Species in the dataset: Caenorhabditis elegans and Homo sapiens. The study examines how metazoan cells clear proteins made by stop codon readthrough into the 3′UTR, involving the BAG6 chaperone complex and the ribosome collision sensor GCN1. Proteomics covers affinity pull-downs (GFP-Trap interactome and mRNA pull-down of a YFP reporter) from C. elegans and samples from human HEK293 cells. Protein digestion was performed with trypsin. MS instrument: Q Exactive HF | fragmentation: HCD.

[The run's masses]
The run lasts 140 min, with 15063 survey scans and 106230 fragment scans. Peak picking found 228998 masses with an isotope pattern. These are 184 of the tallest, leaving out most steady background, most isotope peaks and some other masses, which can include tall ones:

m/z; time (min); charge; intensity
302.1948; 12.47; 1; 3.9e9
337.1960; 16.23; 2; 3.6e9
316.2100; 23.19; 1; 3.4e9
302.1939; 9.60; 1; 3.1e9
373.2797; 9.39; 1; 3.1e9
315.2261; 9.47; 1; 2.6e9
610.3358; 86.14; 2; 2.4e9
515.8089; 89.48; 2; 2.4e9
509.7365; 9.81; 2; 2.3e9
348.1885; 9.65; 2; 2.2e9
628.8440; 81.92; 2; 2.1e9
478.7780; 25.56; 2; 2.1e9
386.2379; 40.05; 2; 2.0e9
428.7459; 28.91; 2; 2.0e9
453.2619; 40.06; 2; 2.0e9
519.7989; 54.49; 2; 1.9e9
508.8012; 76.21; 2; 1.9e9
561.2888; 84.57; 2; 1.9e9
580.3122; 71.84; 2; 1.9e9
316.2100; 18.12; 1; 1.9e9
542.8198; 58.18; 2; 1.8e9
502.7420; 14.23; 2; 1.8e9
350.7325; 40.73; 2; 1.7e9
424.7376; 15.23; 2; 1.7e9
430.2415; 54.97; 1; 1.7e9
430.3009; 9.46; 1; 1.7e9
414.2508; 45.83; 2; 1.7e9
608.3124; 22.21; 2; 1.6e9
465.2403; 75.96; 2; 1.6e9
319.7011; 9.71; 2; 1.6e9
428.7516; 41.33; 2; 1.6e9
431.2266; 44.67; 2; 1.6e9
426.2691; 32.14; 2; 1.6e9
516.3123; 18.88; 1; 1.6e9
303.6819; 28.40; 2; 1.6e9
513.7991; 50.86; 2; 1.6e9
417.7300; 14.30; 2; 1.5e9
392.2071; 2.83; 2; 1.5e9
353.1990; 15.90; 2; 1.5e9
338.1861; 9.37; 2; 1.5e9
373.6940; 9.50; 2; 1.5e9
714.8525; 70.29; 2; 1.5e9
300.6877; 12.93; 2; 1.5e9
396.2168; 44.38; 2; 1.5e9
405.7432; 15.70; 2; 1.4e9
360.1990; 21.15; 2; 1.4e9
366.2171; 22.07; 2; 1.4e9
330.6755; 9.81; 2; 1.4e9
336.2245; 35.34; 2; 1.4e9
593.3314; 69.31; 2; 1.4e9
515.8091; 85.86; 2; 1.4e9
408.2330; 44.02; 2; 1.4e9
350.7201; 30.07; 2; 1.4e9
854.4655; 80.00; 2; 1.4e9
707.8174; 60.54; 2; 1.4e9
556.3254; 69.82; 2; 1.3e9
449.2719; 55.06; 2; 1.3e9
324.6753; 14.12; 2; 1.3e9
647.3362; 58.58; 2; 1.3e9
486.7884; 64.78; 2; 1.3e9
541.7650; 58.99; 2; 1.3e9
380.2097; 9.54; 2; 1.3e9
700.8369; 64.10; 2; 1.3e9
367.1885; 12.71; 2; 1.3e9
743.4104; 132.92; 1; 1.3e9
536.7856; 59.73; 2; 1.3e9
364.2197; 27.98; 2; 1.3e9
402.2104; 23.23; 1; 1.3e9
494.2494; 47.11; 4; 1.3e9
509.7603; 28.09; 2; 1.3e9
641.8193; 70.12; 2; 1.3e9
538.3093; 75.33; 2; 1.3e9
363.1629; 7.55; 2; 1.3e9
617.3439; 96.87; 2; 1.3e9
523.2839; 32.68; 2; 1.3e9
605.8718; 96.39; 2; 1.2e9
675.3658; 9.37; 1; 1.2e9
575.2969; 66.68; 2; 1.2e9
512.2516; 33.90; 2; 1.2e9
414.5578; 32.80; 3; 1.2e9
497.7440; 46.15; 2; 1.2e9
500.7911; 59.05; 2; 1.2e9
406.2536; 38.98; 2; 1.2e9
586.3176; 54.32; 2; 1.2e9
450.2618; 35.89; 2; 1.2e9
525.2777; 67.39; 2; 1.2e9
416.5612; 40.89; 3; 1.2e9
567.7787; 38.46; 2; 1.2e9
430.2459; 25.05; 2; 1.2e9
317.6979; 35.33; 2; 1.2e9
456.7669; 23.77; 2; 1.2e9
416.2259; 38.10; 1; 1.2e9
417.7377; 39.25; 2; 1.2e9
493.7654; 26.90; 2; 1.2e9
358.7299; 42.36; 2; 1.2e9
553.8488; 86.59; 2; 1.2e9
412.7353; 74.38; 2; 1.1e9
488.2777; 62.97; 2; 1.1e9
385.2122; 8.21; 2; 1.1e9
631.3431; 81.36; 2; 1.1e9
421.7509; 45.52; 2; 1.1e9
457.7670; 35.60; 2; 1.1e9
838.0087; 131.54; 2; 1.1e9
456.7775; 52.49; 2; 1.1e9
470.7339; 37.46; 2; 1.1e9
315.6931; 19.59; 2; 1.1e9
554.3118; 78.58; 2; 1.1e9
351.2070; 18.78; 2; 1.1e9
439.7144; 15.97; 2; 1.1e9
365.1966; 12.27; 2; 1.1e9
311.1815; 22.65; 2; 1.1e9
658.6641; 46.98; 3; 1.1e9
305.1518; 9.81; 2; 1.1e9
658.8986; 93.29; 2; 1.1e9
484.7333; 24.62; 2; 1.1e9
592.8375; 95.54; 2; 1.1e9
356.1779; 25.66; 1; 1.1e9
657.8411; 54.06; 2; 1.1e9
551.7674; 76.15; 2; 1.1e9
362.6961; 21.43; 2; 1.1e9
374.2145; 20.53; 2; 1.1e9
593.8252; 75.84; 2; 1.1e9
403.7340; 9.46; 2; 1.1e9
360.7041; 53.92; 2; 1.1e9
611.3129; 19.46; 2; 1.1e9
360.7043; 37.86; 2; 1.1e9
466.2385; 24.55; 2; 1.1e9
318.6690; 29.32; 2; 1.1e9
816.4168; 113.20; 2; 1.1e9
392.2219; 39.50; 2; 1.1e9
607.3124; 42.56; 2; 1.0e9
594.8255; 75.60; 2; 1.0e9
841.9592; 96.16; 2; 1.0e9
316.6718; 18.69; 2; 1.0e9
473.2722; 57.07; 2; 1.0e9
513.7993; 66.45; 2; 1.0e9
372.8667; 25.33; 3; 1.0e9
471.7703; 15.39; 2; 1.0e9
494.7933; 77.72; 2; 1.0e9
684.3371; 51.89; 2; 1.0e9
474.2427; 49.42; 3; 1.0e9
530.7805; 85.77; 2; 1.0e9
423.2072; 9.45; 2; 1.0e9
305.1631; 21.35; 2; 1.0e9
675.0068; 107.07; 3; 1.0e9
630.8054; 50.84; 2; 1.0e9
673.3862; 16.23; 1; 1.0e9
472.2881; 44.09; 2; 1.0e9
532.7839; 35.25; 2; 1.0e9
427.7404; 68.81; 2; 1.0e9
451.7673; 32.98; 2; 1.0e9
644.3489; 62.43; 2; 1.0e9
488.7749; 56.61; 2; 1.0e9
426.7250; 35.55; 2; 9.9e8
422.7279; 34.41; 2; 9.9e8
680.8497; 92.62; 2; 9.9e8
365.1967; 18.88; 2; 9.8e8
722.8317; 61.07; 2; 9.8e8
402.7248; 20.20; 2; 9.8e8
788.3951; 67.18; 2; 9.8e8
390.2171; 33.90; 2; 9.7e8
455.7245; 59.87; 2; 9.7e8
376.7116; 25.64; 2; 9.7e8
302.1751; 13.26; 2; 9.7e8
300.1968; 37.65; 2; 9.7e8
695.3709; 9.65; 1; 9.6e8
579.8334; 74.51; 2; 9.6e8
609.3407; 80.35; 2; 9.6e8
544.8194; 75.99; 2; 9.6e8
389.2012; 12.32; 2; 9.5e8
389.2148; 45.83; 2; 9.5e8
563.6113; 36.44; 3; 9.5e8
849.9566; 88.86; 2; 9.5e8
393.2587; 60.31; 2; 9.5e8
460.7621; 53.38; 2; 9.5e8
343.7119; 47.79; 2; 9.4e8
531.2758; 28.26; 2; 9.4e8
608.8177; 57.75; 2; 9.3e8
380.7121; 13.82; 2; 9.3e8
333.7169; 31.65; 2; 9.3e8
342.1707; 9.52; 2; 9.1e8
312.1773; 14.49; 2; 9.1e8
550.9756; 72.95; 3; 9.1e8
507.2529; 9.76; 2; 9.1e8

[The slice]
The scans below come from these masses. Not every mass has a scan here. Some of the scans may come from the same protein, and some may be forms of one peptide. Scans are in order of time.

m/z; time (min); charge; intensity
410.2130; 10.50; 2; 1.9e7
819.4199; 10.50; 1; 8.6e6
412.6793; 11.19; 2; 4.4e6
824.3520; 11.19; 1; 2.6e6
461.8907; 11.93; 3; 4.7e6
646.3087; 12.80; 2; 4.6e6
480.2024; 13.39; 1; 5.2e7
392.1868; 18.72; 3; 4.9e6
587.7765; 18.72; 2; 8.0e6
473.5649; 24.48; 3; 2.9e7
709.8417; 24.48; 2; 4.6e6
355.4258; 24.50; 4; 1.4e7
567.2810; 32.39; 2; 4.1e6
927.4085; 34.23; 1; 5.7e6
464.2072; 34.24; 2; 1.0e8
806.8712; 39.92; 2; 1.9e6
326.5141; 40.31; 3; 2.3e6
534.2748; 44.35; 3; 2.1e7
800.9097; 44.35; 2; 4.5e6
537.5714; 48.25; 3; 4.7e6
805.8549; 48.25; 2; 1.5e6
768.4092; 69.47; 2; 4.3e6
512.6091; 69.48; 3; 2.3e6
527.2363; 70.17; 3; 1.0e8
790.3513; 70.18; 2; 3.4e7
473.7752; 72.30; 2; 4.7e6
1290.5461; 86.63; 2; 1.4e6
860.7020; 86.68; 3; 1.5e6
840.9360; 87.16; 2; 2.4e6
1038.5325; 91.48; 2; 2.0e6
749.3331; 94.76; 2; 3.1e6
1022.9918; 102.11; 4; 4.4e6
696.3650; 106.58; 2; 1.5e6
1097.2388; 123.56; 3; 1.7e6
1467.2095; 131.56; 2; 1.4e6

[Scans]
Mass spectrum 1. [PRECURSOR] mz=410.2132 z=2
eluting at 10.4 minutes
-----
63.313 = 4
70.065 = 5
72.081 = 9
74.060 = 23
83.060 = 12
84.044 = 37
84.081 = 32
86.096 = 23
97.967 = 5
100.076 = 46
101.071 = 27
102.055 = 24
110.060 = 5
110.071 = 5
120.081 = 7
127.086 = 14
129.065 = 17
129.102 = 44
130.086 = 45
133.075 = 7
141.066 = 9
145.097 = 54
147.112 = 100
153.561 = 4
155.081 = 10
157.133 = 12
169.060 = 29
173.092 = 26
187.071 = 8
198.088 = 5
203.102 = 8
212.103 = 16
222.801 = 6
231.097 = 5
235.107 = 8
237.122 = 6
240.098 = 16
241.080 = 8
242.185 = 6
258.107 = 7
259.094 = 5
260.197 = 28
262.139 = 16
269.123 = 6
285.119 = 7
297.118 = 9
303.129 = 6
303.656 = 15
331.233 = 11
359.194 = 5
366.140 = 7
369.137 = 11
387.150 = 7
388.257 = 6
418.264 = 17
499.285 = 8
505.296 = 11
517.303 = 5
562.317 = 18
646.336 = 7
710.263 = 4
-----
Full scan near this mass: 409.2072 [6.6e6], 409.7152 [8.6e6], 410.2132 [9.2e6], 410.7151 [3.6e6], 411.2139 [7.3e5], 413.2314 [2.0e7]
Candidate sequences:
1. EGAGSSALK, near certain, 99%
Source protein: Spermatid perinuclear RNA-binding protein (STRBP, Q96SI9, Homo sapiens)
Peak labels:
m/z 84.044: imm E-H2O
m/z 84.081: imm K-NH3
m/z 86.096: imm L/I
m/z 102.055: a(1)
m/z 129.102: y(1)-H2O
m/z 130.086: y(1)-NH3
m/z 147.112: y(1)
m/z 169.060: b(2)-H2O
m/z 187.071: b(2)
m/z 240.098: b(3)-H2O
m/z 242.185: y(2)-H2O
m/z 258.107: b(3)
m/z 260.197: y(2)
m/z 297.118: b(4)-H2O
m/z 303.129: int(AGSS)
m/z 331.233: y(3)
m/z 359.194: int(SSAL)
m/z 418.264: y(4)
m/z 505.296: y(5)
m/z 562.317: y(6)

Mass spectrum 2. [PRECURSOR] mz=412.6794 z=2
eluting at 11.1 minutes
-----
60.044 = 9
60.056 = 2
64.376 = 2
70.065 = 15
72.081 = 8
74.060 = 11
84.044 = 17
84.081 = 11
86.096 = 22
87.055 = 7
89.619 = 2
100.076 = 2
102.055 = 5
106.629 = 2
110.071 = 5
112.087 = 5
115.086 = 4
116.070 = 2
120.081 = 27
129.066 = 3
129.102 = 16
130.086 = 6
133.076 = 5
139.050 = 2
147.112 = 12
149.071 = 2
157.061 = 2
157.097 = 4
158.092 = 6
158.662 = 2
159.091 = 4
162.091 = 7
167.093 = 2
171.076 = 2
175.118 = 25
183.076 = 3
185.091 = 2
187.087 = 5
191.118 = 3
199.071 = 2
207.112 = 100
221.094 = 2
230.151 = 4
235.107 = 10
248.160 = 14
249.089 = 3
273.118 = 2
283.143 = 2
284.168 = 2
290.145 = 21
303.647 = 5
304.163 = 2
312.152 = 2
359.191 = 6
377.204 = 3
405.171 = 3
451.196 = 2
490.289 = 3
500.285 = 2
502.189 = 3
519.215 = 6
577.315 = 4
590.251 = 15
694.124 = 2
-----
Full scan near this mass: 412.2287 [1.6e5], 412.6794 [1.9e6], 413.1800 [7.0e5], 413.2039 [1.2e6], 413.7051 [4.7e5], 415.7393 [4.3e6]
Candidate sequences:
1. SFANDDR, near certain, 99%
Source protein: Spermatid perinuclear RNA-binding protein (STRBP, Q96SI9, Homo sapiens)
Peak labels:
m/z 60.044: a(1)
m/z 87.055: imm N
m/z 112.087: imm R-NH3
m/z 120.081: imm F
m/z 158.092: y(1)-NH3
m/z 175.118: y(1)
m/z 207.112: a(2)
m/z 235.107: b(2)
m/z 273.118: y(2)-NH3
m/z 290.145: y(2)
m/z 405.171: y(3)
m/z 502.189: y(4)-NH3
m/z 519.215: y(4)
m/z 590.251: y(5)

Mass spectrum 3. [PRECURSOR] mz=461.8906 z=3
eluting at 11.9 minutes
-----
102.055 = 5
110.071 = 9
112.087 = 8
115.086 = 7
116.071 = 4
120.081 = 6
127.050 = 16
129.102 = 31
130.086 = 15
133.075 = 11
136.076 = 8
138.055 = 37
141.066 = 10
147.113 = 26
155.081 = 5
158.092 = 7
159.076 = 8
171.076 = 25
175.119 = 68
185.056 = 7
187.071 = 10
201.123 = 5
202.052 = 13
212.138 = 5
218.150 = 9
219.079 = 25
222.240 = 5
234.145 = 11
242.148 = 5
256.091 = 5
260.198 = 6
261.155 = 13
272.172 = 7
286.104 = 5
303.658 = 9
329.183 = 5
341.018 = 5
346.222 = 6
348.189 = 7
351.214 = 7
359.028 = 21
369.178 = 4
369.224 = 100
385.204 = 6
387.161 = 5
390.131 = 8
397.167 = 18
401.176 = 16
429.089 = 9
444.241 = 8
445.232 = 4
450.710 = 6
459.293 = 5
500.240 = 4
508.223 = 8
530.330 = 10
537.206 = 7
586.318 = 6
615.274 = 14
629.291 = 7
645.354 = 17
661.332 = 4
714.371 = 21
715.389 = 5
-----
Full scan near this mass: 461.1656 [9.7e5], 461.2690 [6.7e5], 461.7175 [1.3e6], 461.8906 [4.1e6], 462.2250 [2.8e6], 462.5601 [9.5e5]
Candidate sequences:
1. DDRVEERDPPR, near certain, 99%
Source protein: Eukaryotic translation initiation factor 3 subunit A (EIF3A, Q14152, Homo sapiens)
Peak labels:
m/z 102.055: imm E
m/z 112.087: imm R-NH3
m/z 158.092: y(1)-NH3
m/z 175.119: y(1)
m/z 272.172: y(2)
m/z 351.214: y(3)-H2O
m/z 369.224: y(3)
m/z 385.204: y(6) 2+
m/z 387.161: b(3)
m/z 401.176: int(ERD)
m/z 450.710: b(7) 2+
m/z 508.223: b(8) 2+
m/z 615.274: b(5)

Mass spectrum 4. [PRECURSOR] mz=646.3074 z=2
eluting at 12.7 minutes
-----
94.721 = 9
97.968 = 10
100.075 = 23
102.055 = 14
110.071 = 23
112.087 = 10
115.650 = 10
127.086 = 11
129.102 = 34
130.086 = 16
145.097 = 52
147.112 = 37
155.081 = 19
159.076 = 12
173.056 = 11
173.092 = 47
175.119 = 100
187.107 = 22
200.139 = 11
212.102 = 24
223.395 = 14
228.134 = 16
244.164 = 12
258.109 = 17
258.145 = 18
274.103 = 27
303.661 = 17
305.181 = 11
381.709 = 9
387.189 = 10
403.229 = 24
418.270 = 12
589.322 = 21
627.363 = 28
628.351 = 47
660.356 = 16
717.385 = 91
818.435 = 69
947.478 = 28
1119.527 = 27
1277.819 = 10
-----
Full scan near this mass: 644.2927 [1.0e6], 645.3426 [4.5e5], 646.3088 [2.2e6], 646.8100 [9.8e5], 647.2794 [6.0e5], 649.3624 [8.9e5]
Candidate sequences:
1. ATGDETGAK(cm)VER, likely, 75%
2. none of these, long shot, 25%
Source protein: Small ribosomal subunit protein eS1 (RPS3A, P61247, Homo sapiens), if the peptide is right
Peak labels:
m/z 102.055: imm E
m/z 112.087: imm R-NH3
m/z 145.097: a(2)
m/z 155.081: b(2)-H2O
m/z 159.076: int(TG)
m/z 173.056: int(GD)
m/z 173.092: b(2)
m/z 175.119: y(1)
m/z 212.102: b(3)-H2O
m/z 258.145: int(AK(cm))
m/z 274.103: int(TGD)
m/z 403.229: y(3)
m/z 717.385: y(6)
m/z 818.435: y(7)
m/z 947.478: y(8)
m/z 1119.527: y(10)

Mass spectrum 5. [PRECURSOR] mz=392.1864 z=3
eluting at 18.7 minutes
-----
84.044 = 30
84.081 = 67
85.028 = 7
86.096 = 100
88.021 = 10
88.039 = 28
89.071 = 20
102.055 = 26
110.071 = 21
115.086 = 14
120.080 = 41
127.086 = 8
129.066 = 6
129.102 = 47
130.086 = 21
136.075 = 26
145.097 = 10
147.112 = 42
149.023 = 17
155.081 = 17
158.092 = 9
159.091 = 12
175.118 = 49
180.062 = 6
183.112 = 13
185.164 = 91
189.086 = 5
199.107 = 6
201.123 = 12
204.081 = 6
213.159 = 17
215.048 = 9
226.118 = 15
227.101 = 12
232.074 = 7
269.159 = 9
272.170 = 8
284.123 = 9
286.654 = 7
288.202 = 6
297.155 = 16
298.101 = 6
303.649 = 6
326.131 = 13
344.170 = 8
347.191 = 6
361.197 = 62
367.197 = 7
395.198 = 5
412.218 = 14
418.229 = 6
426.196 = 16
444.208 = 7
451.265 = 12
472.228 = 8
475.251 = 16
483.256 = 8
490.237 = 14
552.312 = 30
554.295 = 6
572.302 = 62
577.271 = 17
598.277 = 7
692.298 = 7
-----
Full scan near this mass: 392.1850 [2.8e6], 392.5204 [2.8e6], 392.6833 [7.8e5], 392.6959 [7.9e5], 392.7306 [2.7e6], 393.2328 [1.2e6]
Candidate sequences:
1. KGPEADSEWR, near certain, 99%
Source protein: Eukaryotic translation initiation factor 3 subunit A (EIF3A, Q14152, Homo sapiens)
Peak labels:
m/z 84.044: imm E-H2O
m/z 84.081: imm K-NH3
m/z 88.039: imm D
m/z 102.055: imm E
m/z 158.092: y(1)-NH3
m/z 159.091: imm W
m/z 175.118: y(1)
m/z 344.170: y(2)-NH3
m/z 361.197: y(2)
m/z 412.218: b(4)
m/z 472.228: y(3)-H2O
m/z 483.256: b(5)
m/z 490.237: y(3)
m/z 577.271: y(4)
m/z 598.277: b(6)
m/z 692.298: y(5)
Further peaks fit a co-eluting peptide: VIPGAAEK, 2+, precursor 392.73. Ions: y(1) 147.112, b(2) 213.159, y(3) 347.191, y(4) 418.229, y(5) 475.251, y(6) 572.302

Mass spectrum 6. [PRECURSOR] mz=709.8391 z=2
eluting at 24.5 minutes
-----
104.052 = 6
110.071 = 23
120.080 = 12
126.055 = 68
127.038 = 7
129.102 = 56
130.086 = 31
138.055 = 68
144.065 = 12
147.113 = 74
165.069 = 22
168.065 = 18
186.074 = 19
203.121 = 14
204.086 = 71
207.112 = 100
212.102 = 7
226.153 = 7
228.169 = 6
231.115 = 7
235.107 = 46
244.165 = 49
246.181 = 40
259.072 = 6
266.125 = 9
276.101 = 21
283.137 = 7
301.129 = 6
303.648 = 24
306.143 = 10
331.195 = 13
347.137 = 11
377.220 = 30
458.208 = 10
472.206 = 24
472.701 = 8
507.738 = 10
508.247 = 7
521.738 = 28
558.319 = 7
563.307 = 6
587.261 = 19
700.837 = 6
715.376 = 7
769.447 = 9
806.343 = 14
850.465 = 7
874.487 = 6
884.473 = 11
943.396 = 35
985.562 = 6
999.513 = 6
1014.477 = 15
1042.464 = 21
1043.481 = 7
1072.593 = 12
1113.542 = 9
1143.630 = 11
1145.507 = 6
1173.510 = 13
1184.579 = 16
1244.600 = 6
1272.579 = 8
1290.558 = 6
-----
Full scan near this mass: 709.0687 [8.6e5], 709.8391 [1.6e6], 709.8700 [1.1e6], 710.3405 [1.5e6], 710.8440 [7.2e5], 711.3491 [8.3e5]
Against scan 2, the neutral mass is about 594.32 Da heavier. Shared peaks include that scan's b(2). Shifted by that mass: that scan's y(1) to 769.447 (y(6) here), y(2) to 884.473 (y(7) here), y(3) to 999.513 (y(8) here), y(4) to 1113.542 (y(9) here), y(5) to 1184.579 (y(10) here).
Candidate sequences:
1. SFANDDRHVMVK, very likely, 90%
Source protein: Spermatid perinuclear RNA-binding protein (STRBP, Q96SI9, Homo sapiens)
Peak labels:
m/z 104.052: imm M
m/z 110.071: imm H
m/z 120.080: imm F
m/z 129.102: y(1)-H2O
m/z 130.086: y(1)-NH3
m/z 147.113: y(1)
m/z 203.121: int(VM-CO)
m/z 207.112: a(2)
m/z 228.169: y(2)-H2O
m/z 231.115: int(VM)
m/z 235.107: b(2)
m/z 246.181: y(2)
m/z 306.143: b(3)
m/z 377.220: y(3)
m/z 472.206: b(8) 2+
m/z 521.738: b(9) 2+
m/z 587.261: b(10) 2+
m/z 700.837: precursor-H2O 2+
m/z 769.447: y(6)
m/z 806.343: b(7)
m/z 884.473: y(7)
m/z 943.396: b(8)
m/z 999.513: y(8)
m/z 1014.477: a(9)
m/z 1042.464: b(9)
m/z 1113.542: y(9)
m/z 1145.507: a(10)
m/z 1173.510: b(10)
m/z 1184.579: y(10)
m/z 1272.579: b(11)

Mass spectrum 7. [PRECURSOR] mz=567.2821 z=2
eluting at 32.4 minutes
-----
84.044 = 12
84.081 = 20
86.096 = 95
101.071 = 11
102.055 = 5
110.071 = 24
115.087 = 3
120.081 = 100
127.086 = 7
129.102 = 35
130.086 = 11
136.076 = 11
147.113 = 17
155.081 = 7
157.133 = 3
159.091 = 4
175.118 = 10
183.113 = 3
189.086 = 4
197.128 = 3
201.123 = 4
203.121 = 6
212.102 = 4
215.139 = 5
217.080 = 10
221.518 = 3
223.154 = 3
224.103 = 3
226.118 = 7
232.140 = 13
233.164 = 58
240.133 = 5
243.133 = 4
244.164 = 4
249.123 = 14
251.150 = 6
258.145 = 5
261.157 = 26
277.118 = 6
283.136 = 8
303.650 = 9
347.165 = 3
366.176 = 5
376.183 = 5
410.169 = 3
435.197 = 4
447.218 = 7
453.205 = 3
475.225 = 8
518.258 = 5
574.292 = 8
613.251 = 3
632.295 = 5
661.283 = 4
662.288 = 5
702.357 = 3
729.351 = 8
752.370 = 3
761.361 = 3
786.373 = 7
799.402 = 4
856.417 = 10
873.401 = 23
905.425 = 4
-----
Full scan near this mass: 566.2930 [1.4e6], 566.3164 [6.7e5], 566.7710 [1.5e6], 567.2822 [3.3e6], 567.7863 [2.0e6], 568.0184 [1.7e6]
Candidate sequences:
1. LFSGPNAANN(deam)K, very likely, 85%
2. LFSGPNAAN(deam)NK, long shot, 10%
The site of the modification is ambiguous.
Source protein: Spermatid perinuclear RNA-binding protein (STRBP, Q96SI9, Homo sapiens)
Peak labels, assuming the first:
m/z 84.081: imm K-NH3
m/z 86.096: imm L/I
m/z 120.081: imm F
m/z 127.086: int(GP-CO)
m/z 129.102: y(1)-H2O
m/z 130.086: y(1)-NH3
m/z 147.113: y(1)
m/z 155.081: int(GP)
m/z 212.102: int(PN)
m/z 233.164: a(2)
m/z 261.157: b(2)
m/z 376.183: y(3)
m/z 447.218: y(4)
m/z 518.258: y(5)
m/z 632.295: y(6)
m/z 729.351: y(7)
m/z 786.373: y(8)
m/z 873.401: y(9)

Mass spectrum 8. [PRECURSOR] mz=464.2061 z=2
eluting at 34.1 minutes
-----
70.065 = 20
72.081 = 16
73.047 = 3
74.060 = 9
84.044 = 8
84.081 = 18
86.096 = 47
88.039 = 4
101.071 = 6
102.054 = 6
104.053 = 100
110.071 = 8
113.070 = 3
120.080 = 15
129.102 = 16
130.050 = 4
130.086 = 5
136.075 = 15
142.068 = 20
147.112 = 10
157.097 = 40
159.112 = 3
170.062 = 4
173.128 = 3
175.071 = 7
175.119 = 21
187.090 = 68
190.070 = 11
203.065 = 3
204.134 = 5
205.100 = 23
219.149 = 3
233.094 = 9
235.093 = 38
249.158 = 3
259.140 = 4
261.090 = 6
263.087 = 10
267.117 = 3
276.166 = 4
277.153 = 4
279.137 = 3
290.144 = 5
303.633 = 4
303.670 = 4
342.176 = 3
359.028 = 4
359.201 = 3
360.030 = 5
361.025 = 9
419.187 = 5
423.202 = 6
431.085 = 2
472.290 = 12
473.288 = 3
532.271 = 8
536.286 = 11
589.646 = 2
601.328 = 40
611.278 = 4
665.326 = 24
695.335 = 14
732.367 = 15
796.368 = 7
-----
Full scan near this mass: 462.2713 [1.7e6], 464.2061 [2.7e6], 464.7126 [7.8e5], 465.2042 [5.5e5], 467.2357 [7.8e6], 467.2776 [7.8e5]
Candidate sequences:
1. MMEIM(ox)TR, near certain, 99%
Source protein: Small ribosomal subunit protein eS1 (RPS3A, P61247, Homo sapiens)
Peak labels:
m/z 74.060: imm T
m/z 84.044: imm E-H2O
m/z 86.096: imm L/I
m/z 102.054: imm E
m/z 104.053: imm M
m/z 175.119: y(1)
m/z 235.093: a(2)
m/z 259.140: y(2)-NH3
m/z 263.087: b(2)
m/z 276.166: y(2)
m/z 359.201: y(3)-CH4SO
m/z 423.202: y(3)
m/z 472.290: y(4)-CH4SO
m/z 536.286: y(4)
m/z 601.328: y(5)-CH4SO
m/z 665.326: y(5)
m/z 732.367: y(6)-CH4SO
m/z 796.368: y(6)

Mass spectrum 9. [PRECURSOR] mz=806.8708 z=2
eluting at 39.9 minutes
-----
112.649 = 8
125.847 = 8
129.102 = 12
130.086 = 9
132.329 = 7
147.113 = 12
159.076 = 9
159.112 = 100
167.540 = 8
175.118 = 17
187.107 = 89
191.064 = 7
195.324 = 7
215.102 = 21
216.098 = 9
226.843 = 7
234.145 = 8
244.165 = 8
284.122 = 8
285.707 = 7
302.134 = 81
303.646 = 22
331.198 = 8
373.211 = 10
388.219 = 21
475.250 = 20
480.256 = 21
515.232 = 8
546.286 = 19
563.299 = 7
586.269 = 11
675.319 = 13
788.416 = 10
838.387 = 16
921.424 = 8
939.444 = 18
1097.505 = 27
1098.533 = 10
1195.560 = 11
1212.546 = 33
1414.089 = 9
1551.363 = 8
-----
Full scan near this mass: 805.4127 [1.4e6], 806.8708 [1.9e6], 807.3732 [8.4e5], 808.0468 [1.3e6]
Candidate sequences:
1. SVDVDGTTYEASGPSK, near certain, 99%
Source protein: Spermatid perinuclear RNA-binding protein (STRBP, Q96SI9, Homo sapiens)
Peak labels:
m/z 129.102: y(1)-H2O
m/z 130.086: y(1)-NH3
m/z 147.113: y(1)
m/z 159.076: int(GT)
m/z 159.112: a(2)
m/z 187.107: b(2)
m/z 215.102: int(VD)
m/z 216.098: int(ASG)
m/z 234.145: y(2)
m/z 284.122: b(3)-H2O
m/z 302.134: b(3)
m/z 331.198: y(3)
m/z 388.219: y(4)
m/z 475.250: y(5)
m/z 546.286: y(6)
m/z 675.319: y(7)
m/z 838.387: y(8)
m/z 921.424: y(9)-H2O
m/z 939.444: y(9)
m/z 1097.505: y(11)
m/z 1212.546: y(12)

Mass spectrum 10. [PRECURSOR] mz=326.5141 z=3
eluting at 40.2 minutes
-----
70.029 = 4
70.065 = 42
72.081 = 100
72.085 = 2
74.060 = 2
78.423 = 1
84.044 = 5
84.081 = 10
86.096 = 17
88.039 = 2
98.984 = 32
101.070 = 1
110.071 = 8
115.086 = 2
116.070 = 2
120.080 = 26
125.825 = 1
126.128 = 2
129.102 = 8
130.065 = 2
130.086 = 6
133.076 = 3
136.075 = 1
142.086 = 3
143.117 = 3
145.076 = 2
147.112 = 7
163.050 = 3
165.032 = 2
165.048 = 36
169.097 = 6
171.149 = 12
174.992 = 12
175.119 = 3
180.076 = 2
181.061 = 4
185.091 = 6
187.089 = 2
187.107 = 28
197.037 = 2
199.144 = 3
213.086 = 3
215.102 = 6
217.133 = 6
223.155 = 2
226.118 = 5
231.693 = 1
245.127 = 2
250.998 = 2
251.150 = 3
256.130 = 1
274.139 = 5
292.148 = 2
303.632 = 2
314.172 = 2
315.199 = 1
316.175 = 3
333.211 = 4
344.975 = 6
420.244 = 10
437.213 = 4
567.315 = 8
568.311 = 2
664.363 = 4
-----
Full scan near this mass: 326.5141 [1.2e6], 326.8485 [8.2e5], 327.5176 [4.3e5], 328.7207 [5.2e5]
Candidate sequences:
1. VVDPFSK(cm)K, likely, 75%
2. none of these, long shot, 25%
Source protein: Small ribosomal subunit protein eS1 (RPS3A, P61247, Homo sapiens), if the peptide is right
Peak labels:
m/z 70.065: imm P
m/z 72.081: imm V
m/z 74.060: y(1) 2+
m/z 84.081: imm K-NH3
m/z 88.039: imm D
m/z 120.080: imm F
m/z 129.102: y(1)-H2O
m/z 130.086: y(1)-NH3
m/z 147.112: y(1)
m/z 171.149: a(2)
m/z 185.091: int(DP-CO)
m/z 187.107: int(VD-CO)
m/z 199.144: b(2)
m/z 213.086: int(DP)
m/z 215.102: int(VD)
m/z 217.133: int(PF-CO)
m/z 245.127: int(PF)
m/z 256.130: int(SK(cm)-H2O)
m/z 274.139: int(SK(cm))
m/z 314.172: b(3)
m/z 333.211: y(2)
m/z 420.244: y(3)
m/z 567.315: y(4)
m/z 664.363: y(5)

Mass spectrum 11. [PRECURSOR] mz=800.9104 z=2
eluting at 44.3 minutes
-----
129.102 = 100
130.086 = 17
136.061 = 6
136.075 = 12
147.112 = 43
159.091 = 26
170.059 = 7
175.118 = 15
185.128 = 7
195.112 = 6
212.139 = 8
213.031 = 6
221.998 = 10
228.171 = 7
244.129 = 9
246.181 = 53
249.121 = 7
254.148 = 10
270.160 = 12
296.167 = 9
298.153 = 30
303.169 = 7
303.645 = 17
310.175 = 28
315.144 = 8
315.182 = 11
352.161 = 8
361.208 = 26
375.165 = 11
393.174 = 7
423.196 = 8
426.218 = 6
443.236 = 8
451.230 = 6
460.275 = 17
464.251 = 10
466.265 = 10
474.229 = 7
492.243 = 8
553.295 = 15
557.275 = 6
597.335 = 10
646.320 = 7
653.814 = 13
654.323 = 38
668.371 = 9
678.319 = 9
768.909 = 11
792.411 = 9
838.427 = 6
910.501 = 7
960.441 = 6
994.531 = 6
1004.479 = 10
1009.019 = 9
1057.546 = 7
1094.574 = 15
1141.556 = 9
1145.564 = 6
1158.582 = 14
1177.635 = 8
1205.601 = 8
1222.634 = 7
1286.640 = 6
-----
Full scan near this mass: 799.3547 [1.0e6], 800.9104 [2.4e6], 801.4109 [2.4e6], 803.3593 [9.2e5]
Candidate sequences:
1. KWQTM(ox)IEAHVDVK, near certain, 99%
Source protein: Small ribosomal subunit protein eS1 (RPS3A, P61247, Homo sapiens)
Peak labels:
m/z 129.102: y(1)-H2O
m/z 130.086: y(1)-NH3
m/z 147.112: y(1)
m/z 159.091: imm W
m/z 228.171: y(2)-H2O
m/z 246.181: y(2)
m/z 298.153: b(2)-NH3
m/z 315.182: b(2)
m/z 352.161: int(HVD)
m/z 361.208: y(3)
m/z 423.196: int(AHVD)
m/z 426.218: b(3)-NH3
m/z 443.236: b(3)
m/z 451.230: int(IEAH)
m/z 460.275: y(4)
m/z 597.335: y(5)
m/z 668.371: y(6)
m/z 678.319: b(11) 2+
m/z 768.909: precursor-CH4SO 2+
m/z 910.501: y(8)
m/z 1004.479: b(8)
m/z 1057.546: y(9)
m/z 1141.556: b(9)
m/z 1158.582: y(10)
m/z 1222.634: y(11)-CH4SO
m/z 1286.640: y(11)

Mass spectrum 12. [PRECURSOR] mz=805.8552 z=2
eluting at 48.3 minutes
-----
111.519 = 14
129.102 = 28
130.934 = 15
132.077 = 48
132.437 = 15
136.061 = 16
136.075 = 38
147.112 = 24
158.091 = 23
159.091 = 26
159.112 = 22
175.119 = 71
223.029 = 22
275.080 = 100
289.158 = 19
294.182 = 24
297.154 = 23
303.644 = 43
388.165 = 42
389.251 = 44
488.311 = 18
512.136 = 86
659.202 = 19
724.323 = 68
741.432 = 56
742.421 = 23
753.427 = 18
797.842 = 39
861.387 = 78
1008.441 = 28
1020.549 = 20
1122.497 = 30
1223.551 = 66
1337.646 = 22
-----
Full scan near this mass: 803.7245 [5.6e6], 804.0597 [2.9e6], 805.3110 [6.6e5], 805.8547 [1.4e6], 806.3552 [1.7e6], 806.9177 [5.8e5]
Candidate sequences:
1. NC(cam)LTNFHGM(diox)DLTR, very likely, 85%
2. none of these, long shot, 15%
Source protein: Small ribosomal subunit protein eS1 (RPS3A, P61247, Homo sapiens)
Peak labels:
m/z 158.091: y(1)-NH3
m/z 175.119: y(1)
m/z 275.080: b(2)
m/z 388.165: b(3)
m/z 389.251: y(3)
m/z 724.323: y(6)
m/z 861.387: y(7)
m/z 1008.441: y(8)
m/z 1122.497: y(9)
m/z 1223.551: y(10)

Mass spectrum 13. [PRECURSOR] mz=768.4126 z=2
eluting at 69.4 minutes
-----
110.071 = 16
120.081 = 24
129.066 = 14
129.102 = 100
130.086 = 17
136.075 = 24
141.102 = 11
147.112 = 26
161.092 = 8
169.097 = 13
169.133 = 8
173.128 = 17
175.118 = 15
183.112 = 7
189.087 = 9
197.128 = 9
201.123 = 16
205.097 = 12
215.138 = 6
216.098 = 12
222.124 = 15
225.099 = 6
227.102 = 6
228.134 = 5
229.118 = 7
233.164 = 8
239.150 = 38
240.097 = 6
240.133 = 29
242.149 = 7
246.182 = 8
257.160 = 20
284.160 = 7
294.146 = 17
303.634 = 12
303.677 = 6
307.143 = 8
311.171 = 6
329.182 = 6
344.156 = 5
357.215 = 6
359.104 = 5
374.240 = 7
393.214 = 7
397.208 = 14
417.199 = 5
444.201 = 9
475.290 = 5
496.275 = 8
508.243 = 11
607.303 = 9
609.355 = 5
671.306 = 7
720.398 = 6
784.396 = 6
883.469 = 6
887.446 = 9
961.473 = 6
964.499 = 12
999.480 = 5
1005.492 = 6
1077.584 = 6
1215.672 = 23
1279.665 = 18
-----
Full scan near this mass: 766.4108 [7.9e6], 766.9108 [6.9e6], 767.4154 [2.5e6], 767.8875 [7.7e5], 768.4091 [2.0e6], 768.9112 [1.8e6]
Candidate sequences:
1. KQPALDVLYDVM(ox)K, very likely, 90%
Source protein: Eukaryotic translation initiation factor 3 subunit A (EIF3A, Q14152, Homo sapiens)
Peak labels:
m/z 129.102: y(1)-H2O
m/z 130.086: y(1)-NH3
m/z 136.075: imm Y
m/z 147.112: y(1)
m/z 239.150: b(2)-H2O
m/z 240.133: b(2)-NH3
m/z 257.160: b(2)
m/z 294.146: y(2)
m/z 393.214: y(3)
m/z 397.208: int(PALD)
m/z 496.275: int(PALDV)
m/z 508.243: y(4)
m/z 609.355: int(PALDVL)
m/z 671.306: y(5)
m/z 784.396: y(6)
m/z 883.469: y(7)
m/z 1279.665: y(11)

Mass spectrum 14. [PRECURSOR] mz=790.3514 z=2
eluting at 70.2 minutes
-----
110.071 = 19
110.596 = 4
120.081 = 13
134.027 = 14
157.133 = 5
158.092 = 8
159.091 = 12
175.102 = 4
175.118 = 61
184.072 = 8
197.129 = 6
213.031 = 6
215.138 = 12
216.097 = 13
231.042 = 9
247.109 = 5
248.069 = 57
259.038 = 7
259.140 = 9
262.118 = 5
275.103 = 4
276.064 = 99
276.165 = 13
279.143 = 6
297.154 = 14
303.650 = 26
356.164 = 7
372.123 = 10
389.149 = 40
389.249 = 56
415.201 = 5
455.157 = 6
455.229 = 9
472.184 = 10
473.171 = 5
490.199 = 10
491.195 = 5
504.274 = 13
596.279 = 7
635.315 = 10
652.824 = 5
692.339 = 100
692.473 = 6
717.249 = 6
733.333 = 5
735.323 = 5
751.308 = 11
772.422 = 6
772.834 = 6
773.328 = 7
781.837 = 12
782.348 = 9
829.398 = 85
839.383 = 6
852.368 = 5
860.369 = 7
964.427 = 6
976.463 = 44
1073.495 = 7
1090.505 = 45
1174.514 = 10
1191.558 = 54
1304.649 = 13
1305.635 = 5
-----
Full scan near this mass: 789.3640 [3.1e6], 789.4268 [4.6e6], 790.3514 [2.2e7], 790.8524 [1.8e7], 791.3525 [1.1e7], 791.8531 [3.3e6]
Candidate sequences:
1. N(deam)C(cam)LTNFHGMDLTR, near certain, 99%
Source protein: Small ribosomal subunit protein eS1 (RPS3A, P61247, Homo sapiens)
Peak labels:
m/z 110.071: imm H
m/z 120.081: imm F
m/z 158.092: y(1)-NH3
m/z 175.118: y(1)
m/z 197.129: int(LT-H2O)
m/z 215.138: int(LT)
m/z 216.097: int(TN)
m/z 248.069: a(2)
m/z 259.038: b(2)-NH3
m/z 259.140: y(2)-NH3
m/z 262.118: int(NF)
m/z 276.064: b(2)
m/z 276.165: y(2)
m/z 372.123: b(3)-NH3
m/z 389.149: b(3)
m/z 389.249: y(3)
m/z 415.201: y(7) 2+
m/z 472.184: b(4)-H2O
m/z 473.171: b(4)-NH3
m/z 490.199: b(4)
m/z 504.274: y(4)
m/z 596.279: y(10) 2+
m/z 635.315: y(5)
m/z 652.824: y(11) 2+
m/z 692.339: y(6)
m/z 751.308: b(6)
m/z 781.837: precursor-NH3 2+
m/z 829.398: y(7)
m/z 976.463: y(8)
m/z 1073.495: y(9)-NH3
m/z 1090.505: y(9)
m/z 1174.514: y(10)-NH3
m/z 1191.558: y(10)
m/z 1304.649: y(11)

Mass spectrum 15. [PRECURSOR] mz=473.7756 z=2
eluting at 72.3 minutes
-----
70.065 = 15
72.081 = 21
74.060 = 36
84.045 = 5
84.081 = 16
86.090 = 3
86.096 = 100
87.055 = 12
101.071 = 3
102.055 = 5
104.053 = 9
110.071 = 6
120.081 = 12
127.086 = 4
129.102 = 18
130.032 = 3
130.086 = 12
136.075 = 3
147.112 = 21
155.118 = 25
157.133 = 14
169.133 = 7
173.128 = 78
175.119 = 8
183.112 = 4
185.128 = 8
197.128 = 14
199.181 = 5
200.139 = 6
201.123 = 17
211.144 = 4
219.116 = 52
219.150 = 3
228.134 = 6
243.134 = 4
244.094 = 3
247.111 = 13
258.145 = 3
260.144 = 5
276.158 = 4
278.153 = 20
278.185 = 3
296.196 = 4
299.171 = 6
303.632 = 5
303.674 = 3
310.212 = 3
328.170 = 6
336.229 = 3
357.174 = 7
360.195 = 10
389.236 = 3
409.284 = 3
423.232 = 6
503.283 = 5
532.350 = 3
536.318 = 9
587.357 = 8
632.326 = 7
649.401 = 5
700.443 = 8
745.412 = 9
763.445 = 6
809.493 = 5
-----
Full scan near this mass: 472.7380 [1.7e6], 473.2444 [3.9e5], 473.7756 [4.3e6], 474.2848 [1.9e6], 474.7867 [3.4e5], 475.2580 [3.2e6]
Candidate sequences:
1. M(ox)VLLPVMK, very likely, 95%
Source protein: Spermatid perinuclear RNA-binding protein (STRBP, Q96SI9, Homo sapiens)
Peak labels:
m/z 70.065: imm P
m/z 72.081: imm V
m/z 84.081: imm K-NH3
m/z 86.096: imm L/I
m/z 104.053: imm M
m/z 129.102: y(1)-H2O
m/z 130.086: y(1)-NH3
m/z 147.112: y(1)
m/z 183.112: b(2)-CH4SO
m/z 219.116: a(2)
m/z 247.111: b(2)
m/z 260.144: y(2)-H2O
m/z 278.153: y(2)
m/z 296.196: b(3)-CH4SO
m/z 310.212: int(LPV)
m/z 328.170: int(PVM)
m/z 360.195: b(3)
m/z 409.284: b(4)-CH4SO
m/z 587.357: y(5)
m/z 700.443: y(6)

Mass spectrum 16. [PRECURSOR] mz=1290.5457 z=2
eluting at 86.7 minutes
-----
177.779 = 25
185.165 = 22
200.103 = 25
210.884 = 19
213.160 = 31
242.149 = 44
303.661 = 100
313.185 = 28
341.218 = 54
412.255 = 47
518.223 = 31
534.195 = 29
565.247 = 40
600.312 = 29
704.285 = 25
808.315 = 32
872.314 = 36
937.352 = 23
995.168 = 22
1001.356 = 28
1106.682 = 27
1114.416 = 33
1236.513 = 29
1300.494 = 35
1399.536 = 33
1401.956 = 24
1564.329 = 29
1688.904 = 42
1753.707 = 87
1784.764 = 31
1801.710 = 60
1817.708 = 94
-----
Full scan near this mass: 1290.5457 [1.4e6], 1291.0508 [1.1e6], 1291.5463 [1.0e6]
Candidate sequences:
1. VLQAMGYPTGFDADIEC(cam)M(ox)SSDEK, very likely, 90%
Source protein: Spermatid perinuclear RNA-binding protein (STRBP, Q96SI9, Homo sapiens)
Peak labels:
m/z 185.165: a(2)
m/z 213.160: b(2)
m/z 313.185: int(LQA)
m/z 341.218: b(3)
m/z 412.255: b(4)
m/z 518.223: int(PTGFD)
m/z 565.247: y(5)
m/z 600.312: b(6)
m/z 808.315: y(7)-CH4SO
m/z 872.314: y(7)
m/z 937.352: y(8)-CH4SO
m/z 1001.356: y(8)
m/z 1300.494: y(11)
m/z 1817.708: y(16)

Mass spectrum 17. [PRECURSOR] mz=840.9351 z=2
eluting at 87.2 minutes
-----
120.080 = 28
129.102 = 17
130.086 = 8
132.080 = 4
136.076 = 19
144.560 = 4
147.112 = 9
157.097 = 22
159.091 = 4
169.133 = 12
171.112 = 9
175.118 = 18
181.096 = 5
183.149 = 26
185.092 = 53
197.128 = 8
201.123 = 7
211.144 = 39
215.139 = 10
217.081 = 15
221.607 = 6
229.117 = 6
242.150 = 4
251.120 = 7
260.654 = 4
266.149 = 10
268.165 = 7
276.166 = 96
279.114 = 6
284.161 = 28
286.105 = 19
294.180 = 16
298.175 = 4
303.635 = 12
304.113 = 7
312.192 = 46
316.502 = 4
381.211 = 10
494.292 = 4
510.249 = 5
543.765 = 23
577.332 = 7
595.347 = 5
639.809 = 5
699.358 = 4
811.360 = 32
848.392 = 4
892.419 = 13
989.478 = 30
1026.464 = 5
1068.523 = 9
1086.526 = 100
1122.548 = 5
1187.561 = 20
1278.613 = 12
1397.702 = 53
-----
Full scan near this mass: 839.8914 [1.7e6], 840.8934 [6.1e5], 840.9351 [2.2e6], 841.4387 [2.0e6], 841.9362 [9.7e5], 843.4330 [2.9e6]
Candidate sequences: no peptide assigned

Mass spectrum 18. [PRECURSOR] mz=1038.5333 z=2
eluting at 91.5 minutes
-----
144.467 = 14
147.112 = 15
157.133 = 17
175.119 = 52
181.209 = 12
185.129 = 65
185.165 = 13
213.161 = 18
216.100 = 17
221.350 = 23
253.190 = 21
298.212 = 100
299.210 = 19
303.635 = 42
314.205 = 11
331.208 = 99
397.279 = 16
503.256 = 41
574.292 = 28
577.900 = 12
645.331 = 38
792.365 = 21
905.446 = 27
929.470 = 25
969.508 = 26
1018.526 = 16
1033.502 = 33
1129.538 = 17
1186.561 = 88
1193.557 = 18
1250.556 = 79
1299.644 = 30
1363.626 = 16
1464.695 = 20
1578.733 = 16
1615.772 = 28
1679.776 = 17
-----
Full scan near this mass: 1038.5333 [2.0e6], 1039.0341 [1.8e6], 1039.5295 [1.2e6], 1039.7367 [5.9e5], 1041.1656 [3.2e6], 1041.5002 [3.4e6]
Candidate sequences:
1. ALLVTNTLGC(cam)GALM(ox)AAGDGVR, near certain, 99%
Source protein: Mpv17-like protein 2 (MPV17L2, Q567V2, Homo sapiens)
Peak labels:
m/z 157.133: a(2)
m/z 175.119: y(1)
m/z 185.129: b(2)
m/z 185.165: int(LV-CO)
m/z 213.161: int(LV)
m/z 298.212: b(3)
m/z 314.205: int(LVT)
m/z 331.208: y(3)
m/z 397.279: b(4)
m/z 503.256: y(5)
m/z 574.292: y(6)
m/z 645.331: y(7)
m/z 792.365: y(8)
m/z 905.446: y(9)
m/z 969.508: y(11)-CH4SO
m/z 1033.502: y(11)
m/z 1129.538: y(12)-CH4SO
m/z 1186.561: y(13)-CH4SO
m/z 1250.556: y(13)
m/z 1299.644: y(14)-CH4SO
m/z 1363.626: y(14)
m/z 1464.695: y(15)
m/z 1578.733: y(16)
m/z 1615.772: y(17)-CH4SO
m/z 1679.776: y(17)

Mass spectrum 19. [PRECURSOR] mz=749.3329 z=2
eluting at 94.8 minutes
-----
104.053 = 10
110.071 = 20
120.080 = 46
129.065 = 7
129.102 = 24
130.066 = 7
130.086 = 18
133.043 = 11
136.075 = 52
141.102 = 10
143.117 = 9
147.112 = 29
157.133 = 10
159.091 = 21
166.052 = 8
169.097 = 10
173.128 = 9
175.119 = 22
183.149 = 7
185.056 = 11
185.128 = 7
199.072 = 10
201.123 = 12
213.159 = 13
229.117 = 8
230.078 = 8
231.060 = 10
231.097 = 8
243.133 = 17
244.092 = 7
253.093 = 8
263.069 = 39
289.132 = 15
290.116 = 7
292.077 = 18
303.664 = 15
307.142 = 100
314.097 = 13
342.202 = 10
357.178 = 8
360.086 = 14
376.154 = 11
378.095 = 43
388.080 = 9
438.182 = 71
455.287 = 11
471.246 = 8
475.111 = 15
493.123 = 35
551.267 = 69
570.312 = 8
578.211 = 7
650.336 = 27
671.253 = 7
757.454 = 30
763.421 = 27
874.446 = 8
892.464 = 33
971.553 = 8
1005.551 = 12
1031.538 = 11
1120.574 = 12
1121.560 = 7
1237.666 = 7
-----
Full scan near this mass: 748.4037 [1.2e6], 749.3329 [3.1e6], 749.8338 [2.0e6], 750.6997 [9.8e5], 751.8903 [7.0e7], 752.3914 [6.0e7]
Candidate sequences:
1. DDM(ox)DLELVLMC(cam)K, near certain, 99%
Source protein: Spermatid perinuclear RNA-binding protein (STRBP, Q96SI9, Homo sapiens)
Peak labels:
m/z 104.053: imm M
m/z 129.102: y(1)-H2O
m/z 130.086: y(1)-NH3
m/z 133.043: imm C(cam)
m/z 147.112: y(1)
m/z 201.123: int(DL-CO)
m/z 213.159: int(LV)
m/z 229.117: int(DL)
m/z 231.060: b(2)
m/z 243.133: int(LE)
m/z 263.069: int(DM(ox))
m/z 289.132: y(2)-H2O
m/z 290.116: y(2)-NH3
m/z 292.077: int(MC(cam))
m/z 307.142: y(2)
m/z 314.097: b(3)-CH4SO
m/z 342.202: int(ELV)
m/z 360.086: b(3)-H2O
m/z 376.154: int(M(ox)DL)
m/z 378.095: b(3)
m/z 438.182: y(3)
m/z 455.287: int(LELV)
m/z 471.246: int(DLEL)
m/z 475.111: b(4)-H2O
m/z 493.123: b(4)
m/z 551.267: y(4)
m/z 650.336: y(5)
m/z 671.253: b(6)-CH4SO
m/z 763.421: y(6)
m/z 874.446: y(7)-H2O
m/z 892.464: y(7)
m/z 1005.551: y(8)
m/z 1120.574: y(9)

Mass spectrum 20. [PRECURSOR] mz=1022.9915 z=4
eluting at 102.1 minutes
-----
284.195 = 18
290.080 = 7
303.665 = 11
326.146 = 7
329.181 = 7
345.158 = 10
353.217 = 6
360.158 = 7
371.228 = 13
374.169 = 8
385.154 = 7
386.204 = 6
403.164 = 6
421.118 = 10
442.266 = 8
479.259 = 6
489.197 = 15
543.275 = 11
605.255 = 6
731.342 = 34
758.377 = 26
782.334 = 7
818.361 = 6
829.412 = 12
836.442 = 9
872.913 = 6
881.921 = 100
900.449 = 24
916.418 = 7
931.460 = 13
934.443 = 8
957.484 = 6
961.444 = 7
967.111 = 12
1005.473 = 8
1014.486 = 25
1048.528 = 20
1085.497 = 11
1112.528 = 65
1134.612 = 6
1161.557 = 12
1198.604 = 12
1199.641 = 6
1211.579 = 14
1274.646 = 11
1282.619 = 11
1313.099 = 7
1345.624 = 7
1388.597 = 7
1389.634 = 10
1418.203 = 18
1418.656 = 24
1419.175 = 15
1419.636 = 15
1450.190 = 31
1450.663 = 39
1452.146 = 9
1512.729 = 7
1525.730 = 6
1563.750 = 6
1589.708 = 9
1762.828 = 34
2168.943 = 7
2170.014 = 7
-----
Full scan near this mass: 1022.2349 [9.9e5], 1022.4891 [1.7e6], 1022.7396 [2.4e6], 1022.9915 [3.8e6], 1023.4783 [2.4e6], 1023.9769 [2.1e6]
Candidate sequences:
1. VMEC(cam)LASGILLPGGPGLHDPC(cam)ERDPTDALSYM(ox)TIQQK as its M+3 isotope, toss-up, 60%
2. none of these, toss-up, 40%
Source protein: Spermatid perinuclear RNA-binding protein (STRBP, Q96SI9, Homo sapiens), if the peptide is right
Peak labels:
m/z 360.158: b(3)
m/z 386.204: y(3)-NH3
m/z 961.444: b(9)
m/z 967.111: y(26) 3+
m/z 1014.486: y(8)
m/z 1134.612: y(10)-CH4SO
m/z 1198.604: y(10)

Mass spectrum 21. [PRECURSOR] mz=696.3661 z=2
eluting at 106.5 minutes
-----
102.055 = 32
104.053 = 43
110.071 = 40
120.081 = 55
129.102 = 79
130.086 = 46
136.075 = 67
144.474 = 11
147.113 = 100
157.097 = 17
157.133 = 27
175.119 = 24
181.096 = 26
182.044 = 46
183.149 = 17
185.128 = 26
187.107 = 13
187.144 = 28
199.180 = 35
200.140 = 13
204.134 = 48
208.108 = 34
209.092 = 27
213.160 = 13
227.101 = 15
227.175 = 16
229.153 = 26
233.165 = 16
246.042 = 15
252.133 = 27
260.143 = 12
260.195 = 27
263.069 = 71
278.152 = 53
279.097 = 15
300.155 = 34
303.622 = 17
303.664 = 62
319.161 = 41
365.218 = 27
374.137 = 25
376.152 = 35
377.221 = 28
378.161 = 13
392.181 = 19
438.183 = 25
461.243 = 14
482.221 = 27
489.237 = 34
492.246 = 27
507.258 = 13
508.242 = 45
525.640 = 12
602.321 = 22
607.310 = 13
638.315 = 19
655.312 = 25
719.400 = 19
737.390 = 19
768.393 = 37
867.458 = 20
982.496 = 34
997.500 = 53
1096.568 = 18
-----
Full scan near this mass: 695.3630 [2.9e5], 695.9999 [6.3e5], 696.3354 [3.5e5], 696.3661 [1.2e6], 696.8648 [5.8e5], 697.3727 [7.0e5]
Candidate sequences:
1. QPALDVLYDVMK, near certain, 99%
Source protein: Eukaryotic translation initiation factor 3 subunit A (EIF3A, Q14152, Homo sapiens)
Peak labels:
m/z 104.053: imm M
m/z 129.102: y(1)-H2O
m/z 130.086: y(1)-NH3
m/z 136.075: imm Y
m/z 147.113: y(1)
m/z 208.108: b(2)-H2O
m/z 209.092: b(2)-NH3
m/z 260.143: y(2)-H2O
m/z 278.152: y(2)
m/z 300.155: int(ALD)
m/z 377.221: y(3)
m/z 378.161: int(YDV)
m/z 392.181: int(LYD)
m/z 492.246: y(4)
m/z 507.258: b(5)-H2O
m/z 508.242: b(5)-NH3
m/z 607.310: b(6)-NH3
m/z 655.312: y(5)
m/z 719.400: b(7)-H2O
m/z 768.393: y(6)
m/z 867.458: y(7)
m/z 982.496: y(8)
m/z 997.500: b(9)-H2O
m/z 1096.568: b(10)-H2O

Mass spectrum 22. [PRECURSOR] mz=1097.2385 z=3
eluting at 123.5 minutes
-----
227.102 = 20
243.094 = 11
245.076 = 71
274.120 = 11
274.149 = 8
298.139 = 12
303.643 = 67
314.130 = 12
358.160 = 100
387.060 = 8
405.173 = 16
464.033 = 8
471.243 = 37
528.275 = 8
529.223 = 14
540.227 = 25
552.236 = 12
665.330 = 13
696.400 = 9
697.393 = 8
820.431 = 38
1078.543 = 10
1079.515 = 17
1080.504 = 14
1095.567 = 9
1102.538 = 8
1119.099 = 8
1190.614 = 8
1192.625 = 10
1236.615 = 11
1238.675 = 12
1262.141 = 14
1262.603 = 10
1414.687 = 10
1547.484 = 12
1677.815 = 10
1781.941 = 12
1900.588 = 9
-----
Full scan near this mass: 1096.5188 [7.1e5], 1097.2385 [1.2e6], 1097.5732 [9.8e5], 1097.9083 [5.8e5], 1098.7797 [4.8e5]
Candidate sequences: no confident match

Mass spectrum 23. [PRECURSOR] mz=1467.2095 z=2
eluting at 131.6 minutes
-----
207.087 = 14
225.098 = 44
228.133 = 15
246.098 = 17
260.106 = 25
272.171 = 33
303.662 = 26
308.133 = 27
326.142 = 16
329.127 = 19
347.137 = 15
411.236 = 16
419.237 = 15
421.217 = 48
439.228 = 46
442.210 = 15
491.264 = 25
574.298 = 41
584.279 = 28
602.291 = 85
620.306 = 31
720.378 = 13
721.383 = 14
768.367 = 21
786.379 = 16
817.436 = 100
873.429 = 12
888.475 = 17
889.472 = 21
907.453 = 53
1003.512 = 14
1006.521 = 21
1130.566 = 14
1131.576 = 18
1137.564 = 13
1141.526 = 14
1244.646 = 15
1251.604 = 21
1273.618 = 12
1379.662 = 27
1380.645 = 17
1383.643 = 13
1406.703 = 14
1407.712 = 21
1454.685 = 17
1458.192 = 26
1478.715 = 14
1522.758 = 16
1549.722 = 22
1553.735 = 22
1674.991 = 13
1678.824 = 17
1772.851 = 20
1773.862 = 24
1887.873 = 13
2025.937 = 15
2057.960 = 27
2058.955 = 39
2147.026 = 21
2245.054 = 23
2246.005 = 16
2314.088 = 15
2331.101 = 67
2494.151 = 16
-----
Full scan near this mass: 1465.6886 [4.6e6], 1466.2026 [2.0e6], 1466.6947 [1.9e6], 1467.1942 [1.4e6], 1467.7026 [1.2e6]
Candidate sequences:
1. HSTIYPSPEELEAVQNMVSTVEC(cam)ALK as its M+1 isotope, near certain, 99%
Source protein: Spermatid perinuclear RNA-binding protein (STRBP, Q96SI9, Homo sapiens)
Peak labels:
m/z 207.087: b(2)-H2O
m/z 225.098: b(2)
m/z 228.133: int(VQ)
m/z 308.133: b(3)-H2O
m/z 326.142: b(3)
m/z 411.236: a(4)
m/z 421.217: b(4)-H2O
m/z 439.228: b(4)
m/z 491.264: y(4)
m/z 574.298: a(5)
m/z 584.279: b(5)-H2O
m/z 602.291: b(5)
m/z 620.306: y(5)
m/z 768.367: b(7)-H2O
m/z 786.379: b(7)
m/z 907.453: y(8)
m/z 1006.521: y(9)
m/z 1137.564: y(10)
m/z 1141.526: b(10)
m/z 1251.604: y(11)
m/z 1379.662: y(12)
m/z 1383.643: b(12)
m/z 1454.685: b(13)
m/z 1458.192: precursor-NH3 2+
m/z 1478.715: y(13)
m/z 1553.735: b(14)
m/z 1678.824: y(15)
m/z 1773.862: y(16)-H2O
m/z 2025.937: b(18)
m/z 2147.026: y(19)
m/z 2314.088: y(21)-NH3
m/z 2331.101: y(21)
m/z 2494.151: y(22)

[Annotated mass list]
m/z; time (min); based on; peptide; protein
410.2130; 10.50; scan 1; EGAGSSALK; STRBP
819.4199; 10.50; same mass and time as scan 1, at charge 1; EGAGSSALK; STRBP
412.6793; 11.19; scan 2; SFANDDR; STRBP
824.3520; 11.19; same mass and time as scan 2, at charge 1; SFANDDR; STRBP
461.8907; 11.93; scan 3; DDRVEERDPPR; EIF3A
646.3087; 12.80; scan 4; ATGDETGAK(cm)VER (uncertain); RPS3A, if the peptide is right
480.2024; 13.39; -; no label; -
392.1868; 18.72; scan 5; KGPEADSEWR; EIF3A
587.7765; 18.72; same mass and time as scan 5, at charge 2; KGPEADSEWR; EIF3A
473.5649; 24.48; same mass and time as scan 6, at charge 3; SFANDDRHVMVK; STRBP
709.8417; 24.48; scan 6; SFANDDRHVMVK; STRBP
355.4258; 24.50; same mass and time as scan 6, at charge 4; SFANDDRHVMVK; STRBP
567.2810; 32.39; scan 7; LFSGPNAANN(deam)K (site uncertain); STRBP
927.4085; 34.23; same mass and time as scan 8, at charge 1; MMEIM(ox)TR; RPS3A
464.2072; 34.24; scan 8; MMEIM(ox)TR; RPS3A
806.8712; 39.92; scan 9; SVDVDGTTYEASGPSK; STRBP
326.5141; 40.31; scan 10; VVDPFSK(cm)K (uncertain); RPS3A, if the peptide is right
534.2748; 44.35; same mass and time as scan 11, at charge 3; KWQTM(ox)IEAHVDVK; RPS3A
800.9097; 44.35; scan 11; KWQTM(ox)IEAHVDVK; RPS3A
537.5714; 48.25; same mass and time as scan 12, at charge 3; NC(cam)LTNFHGM(diox)DLTR; RPS3A
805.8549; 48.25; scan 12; NC(cam)LTNFHGM(diox)DLTR; RPS3A
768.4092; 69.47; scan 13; KQPALDVLYDVM(ox)K; EIF3A
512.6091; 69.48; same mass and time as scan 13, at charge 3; KQPALDVLYDVM(ox)K; EIF3A
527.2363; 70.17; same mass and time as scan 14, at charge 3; N(deam)C(cam)LTNFHGMDLTR; RPS3A
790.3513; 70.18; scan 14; N(deam)C(cam)LTNFHGMDLTR; RPS3A
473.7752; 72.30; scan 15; M(ox)VLLPVMK; STRBP
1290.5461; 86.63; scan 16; VLQAMGYPTGFDADIEC(cam)M(ox)SSDEK; STRBP
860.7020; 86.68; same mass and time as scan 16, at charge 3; VLQAMGYPTGFDADIEC(cam)M(ox)SSDEK; STRBP
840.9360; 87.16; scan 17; no label; -
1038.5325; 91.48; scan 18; ALLVTNTLGC(cam)GALM(ox)AAGDGVR; MPV17L2
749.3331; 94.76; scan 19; DDM(ox)DLELVLMC(cam)K; STRBP
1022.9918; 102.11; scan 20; VMEC(cam)LASGILLPGGPGLHDPC(cam)ERDPTDALSYM(ox)TIQQK as its M+3 isotope (uncertain); STRBP, if the peptide is right
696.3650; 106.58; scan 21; QPALDVLYDVMK; EIF3A
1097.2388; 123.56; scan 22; no label; -
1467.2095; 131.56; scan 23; HSTIYPSPEELEAVQNMVSTVEC(cam)ALK as its M+1 isotope; STRBP

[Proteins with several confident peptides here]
- Scans 1, 2, 6, 7, 9, 15, 16, 19 and 23: 9 peptides of Spermatid perinuclear RNA-binding protein (STRBP, Q96SI9, Homo sapiens). These scans cover residues 6-43, 99-110, 348-356, 421-436, 447-469, 574-584 and 653-660 of its 672 residues. Scan 20 may belong here too.
- Scans 3, 5, 13 and 21: 4 peptides of Eukaryotic translation initiation factor 3 subunit A (EIF3A, Q14152, Homo sapiens). These scans cover residues 24-36, 901-910 and 1318-1328 of its 1382 residues.
- Scans 8, 11, 12 and 14: 3 peptides of Small ribosomal subunit protein eS1 (RPS3A, P61247, Homo sapiens). These scans cover residues 95-107, 116-128 and 168-174 of its 264 residues. Scans 4 and 10 may belong here too.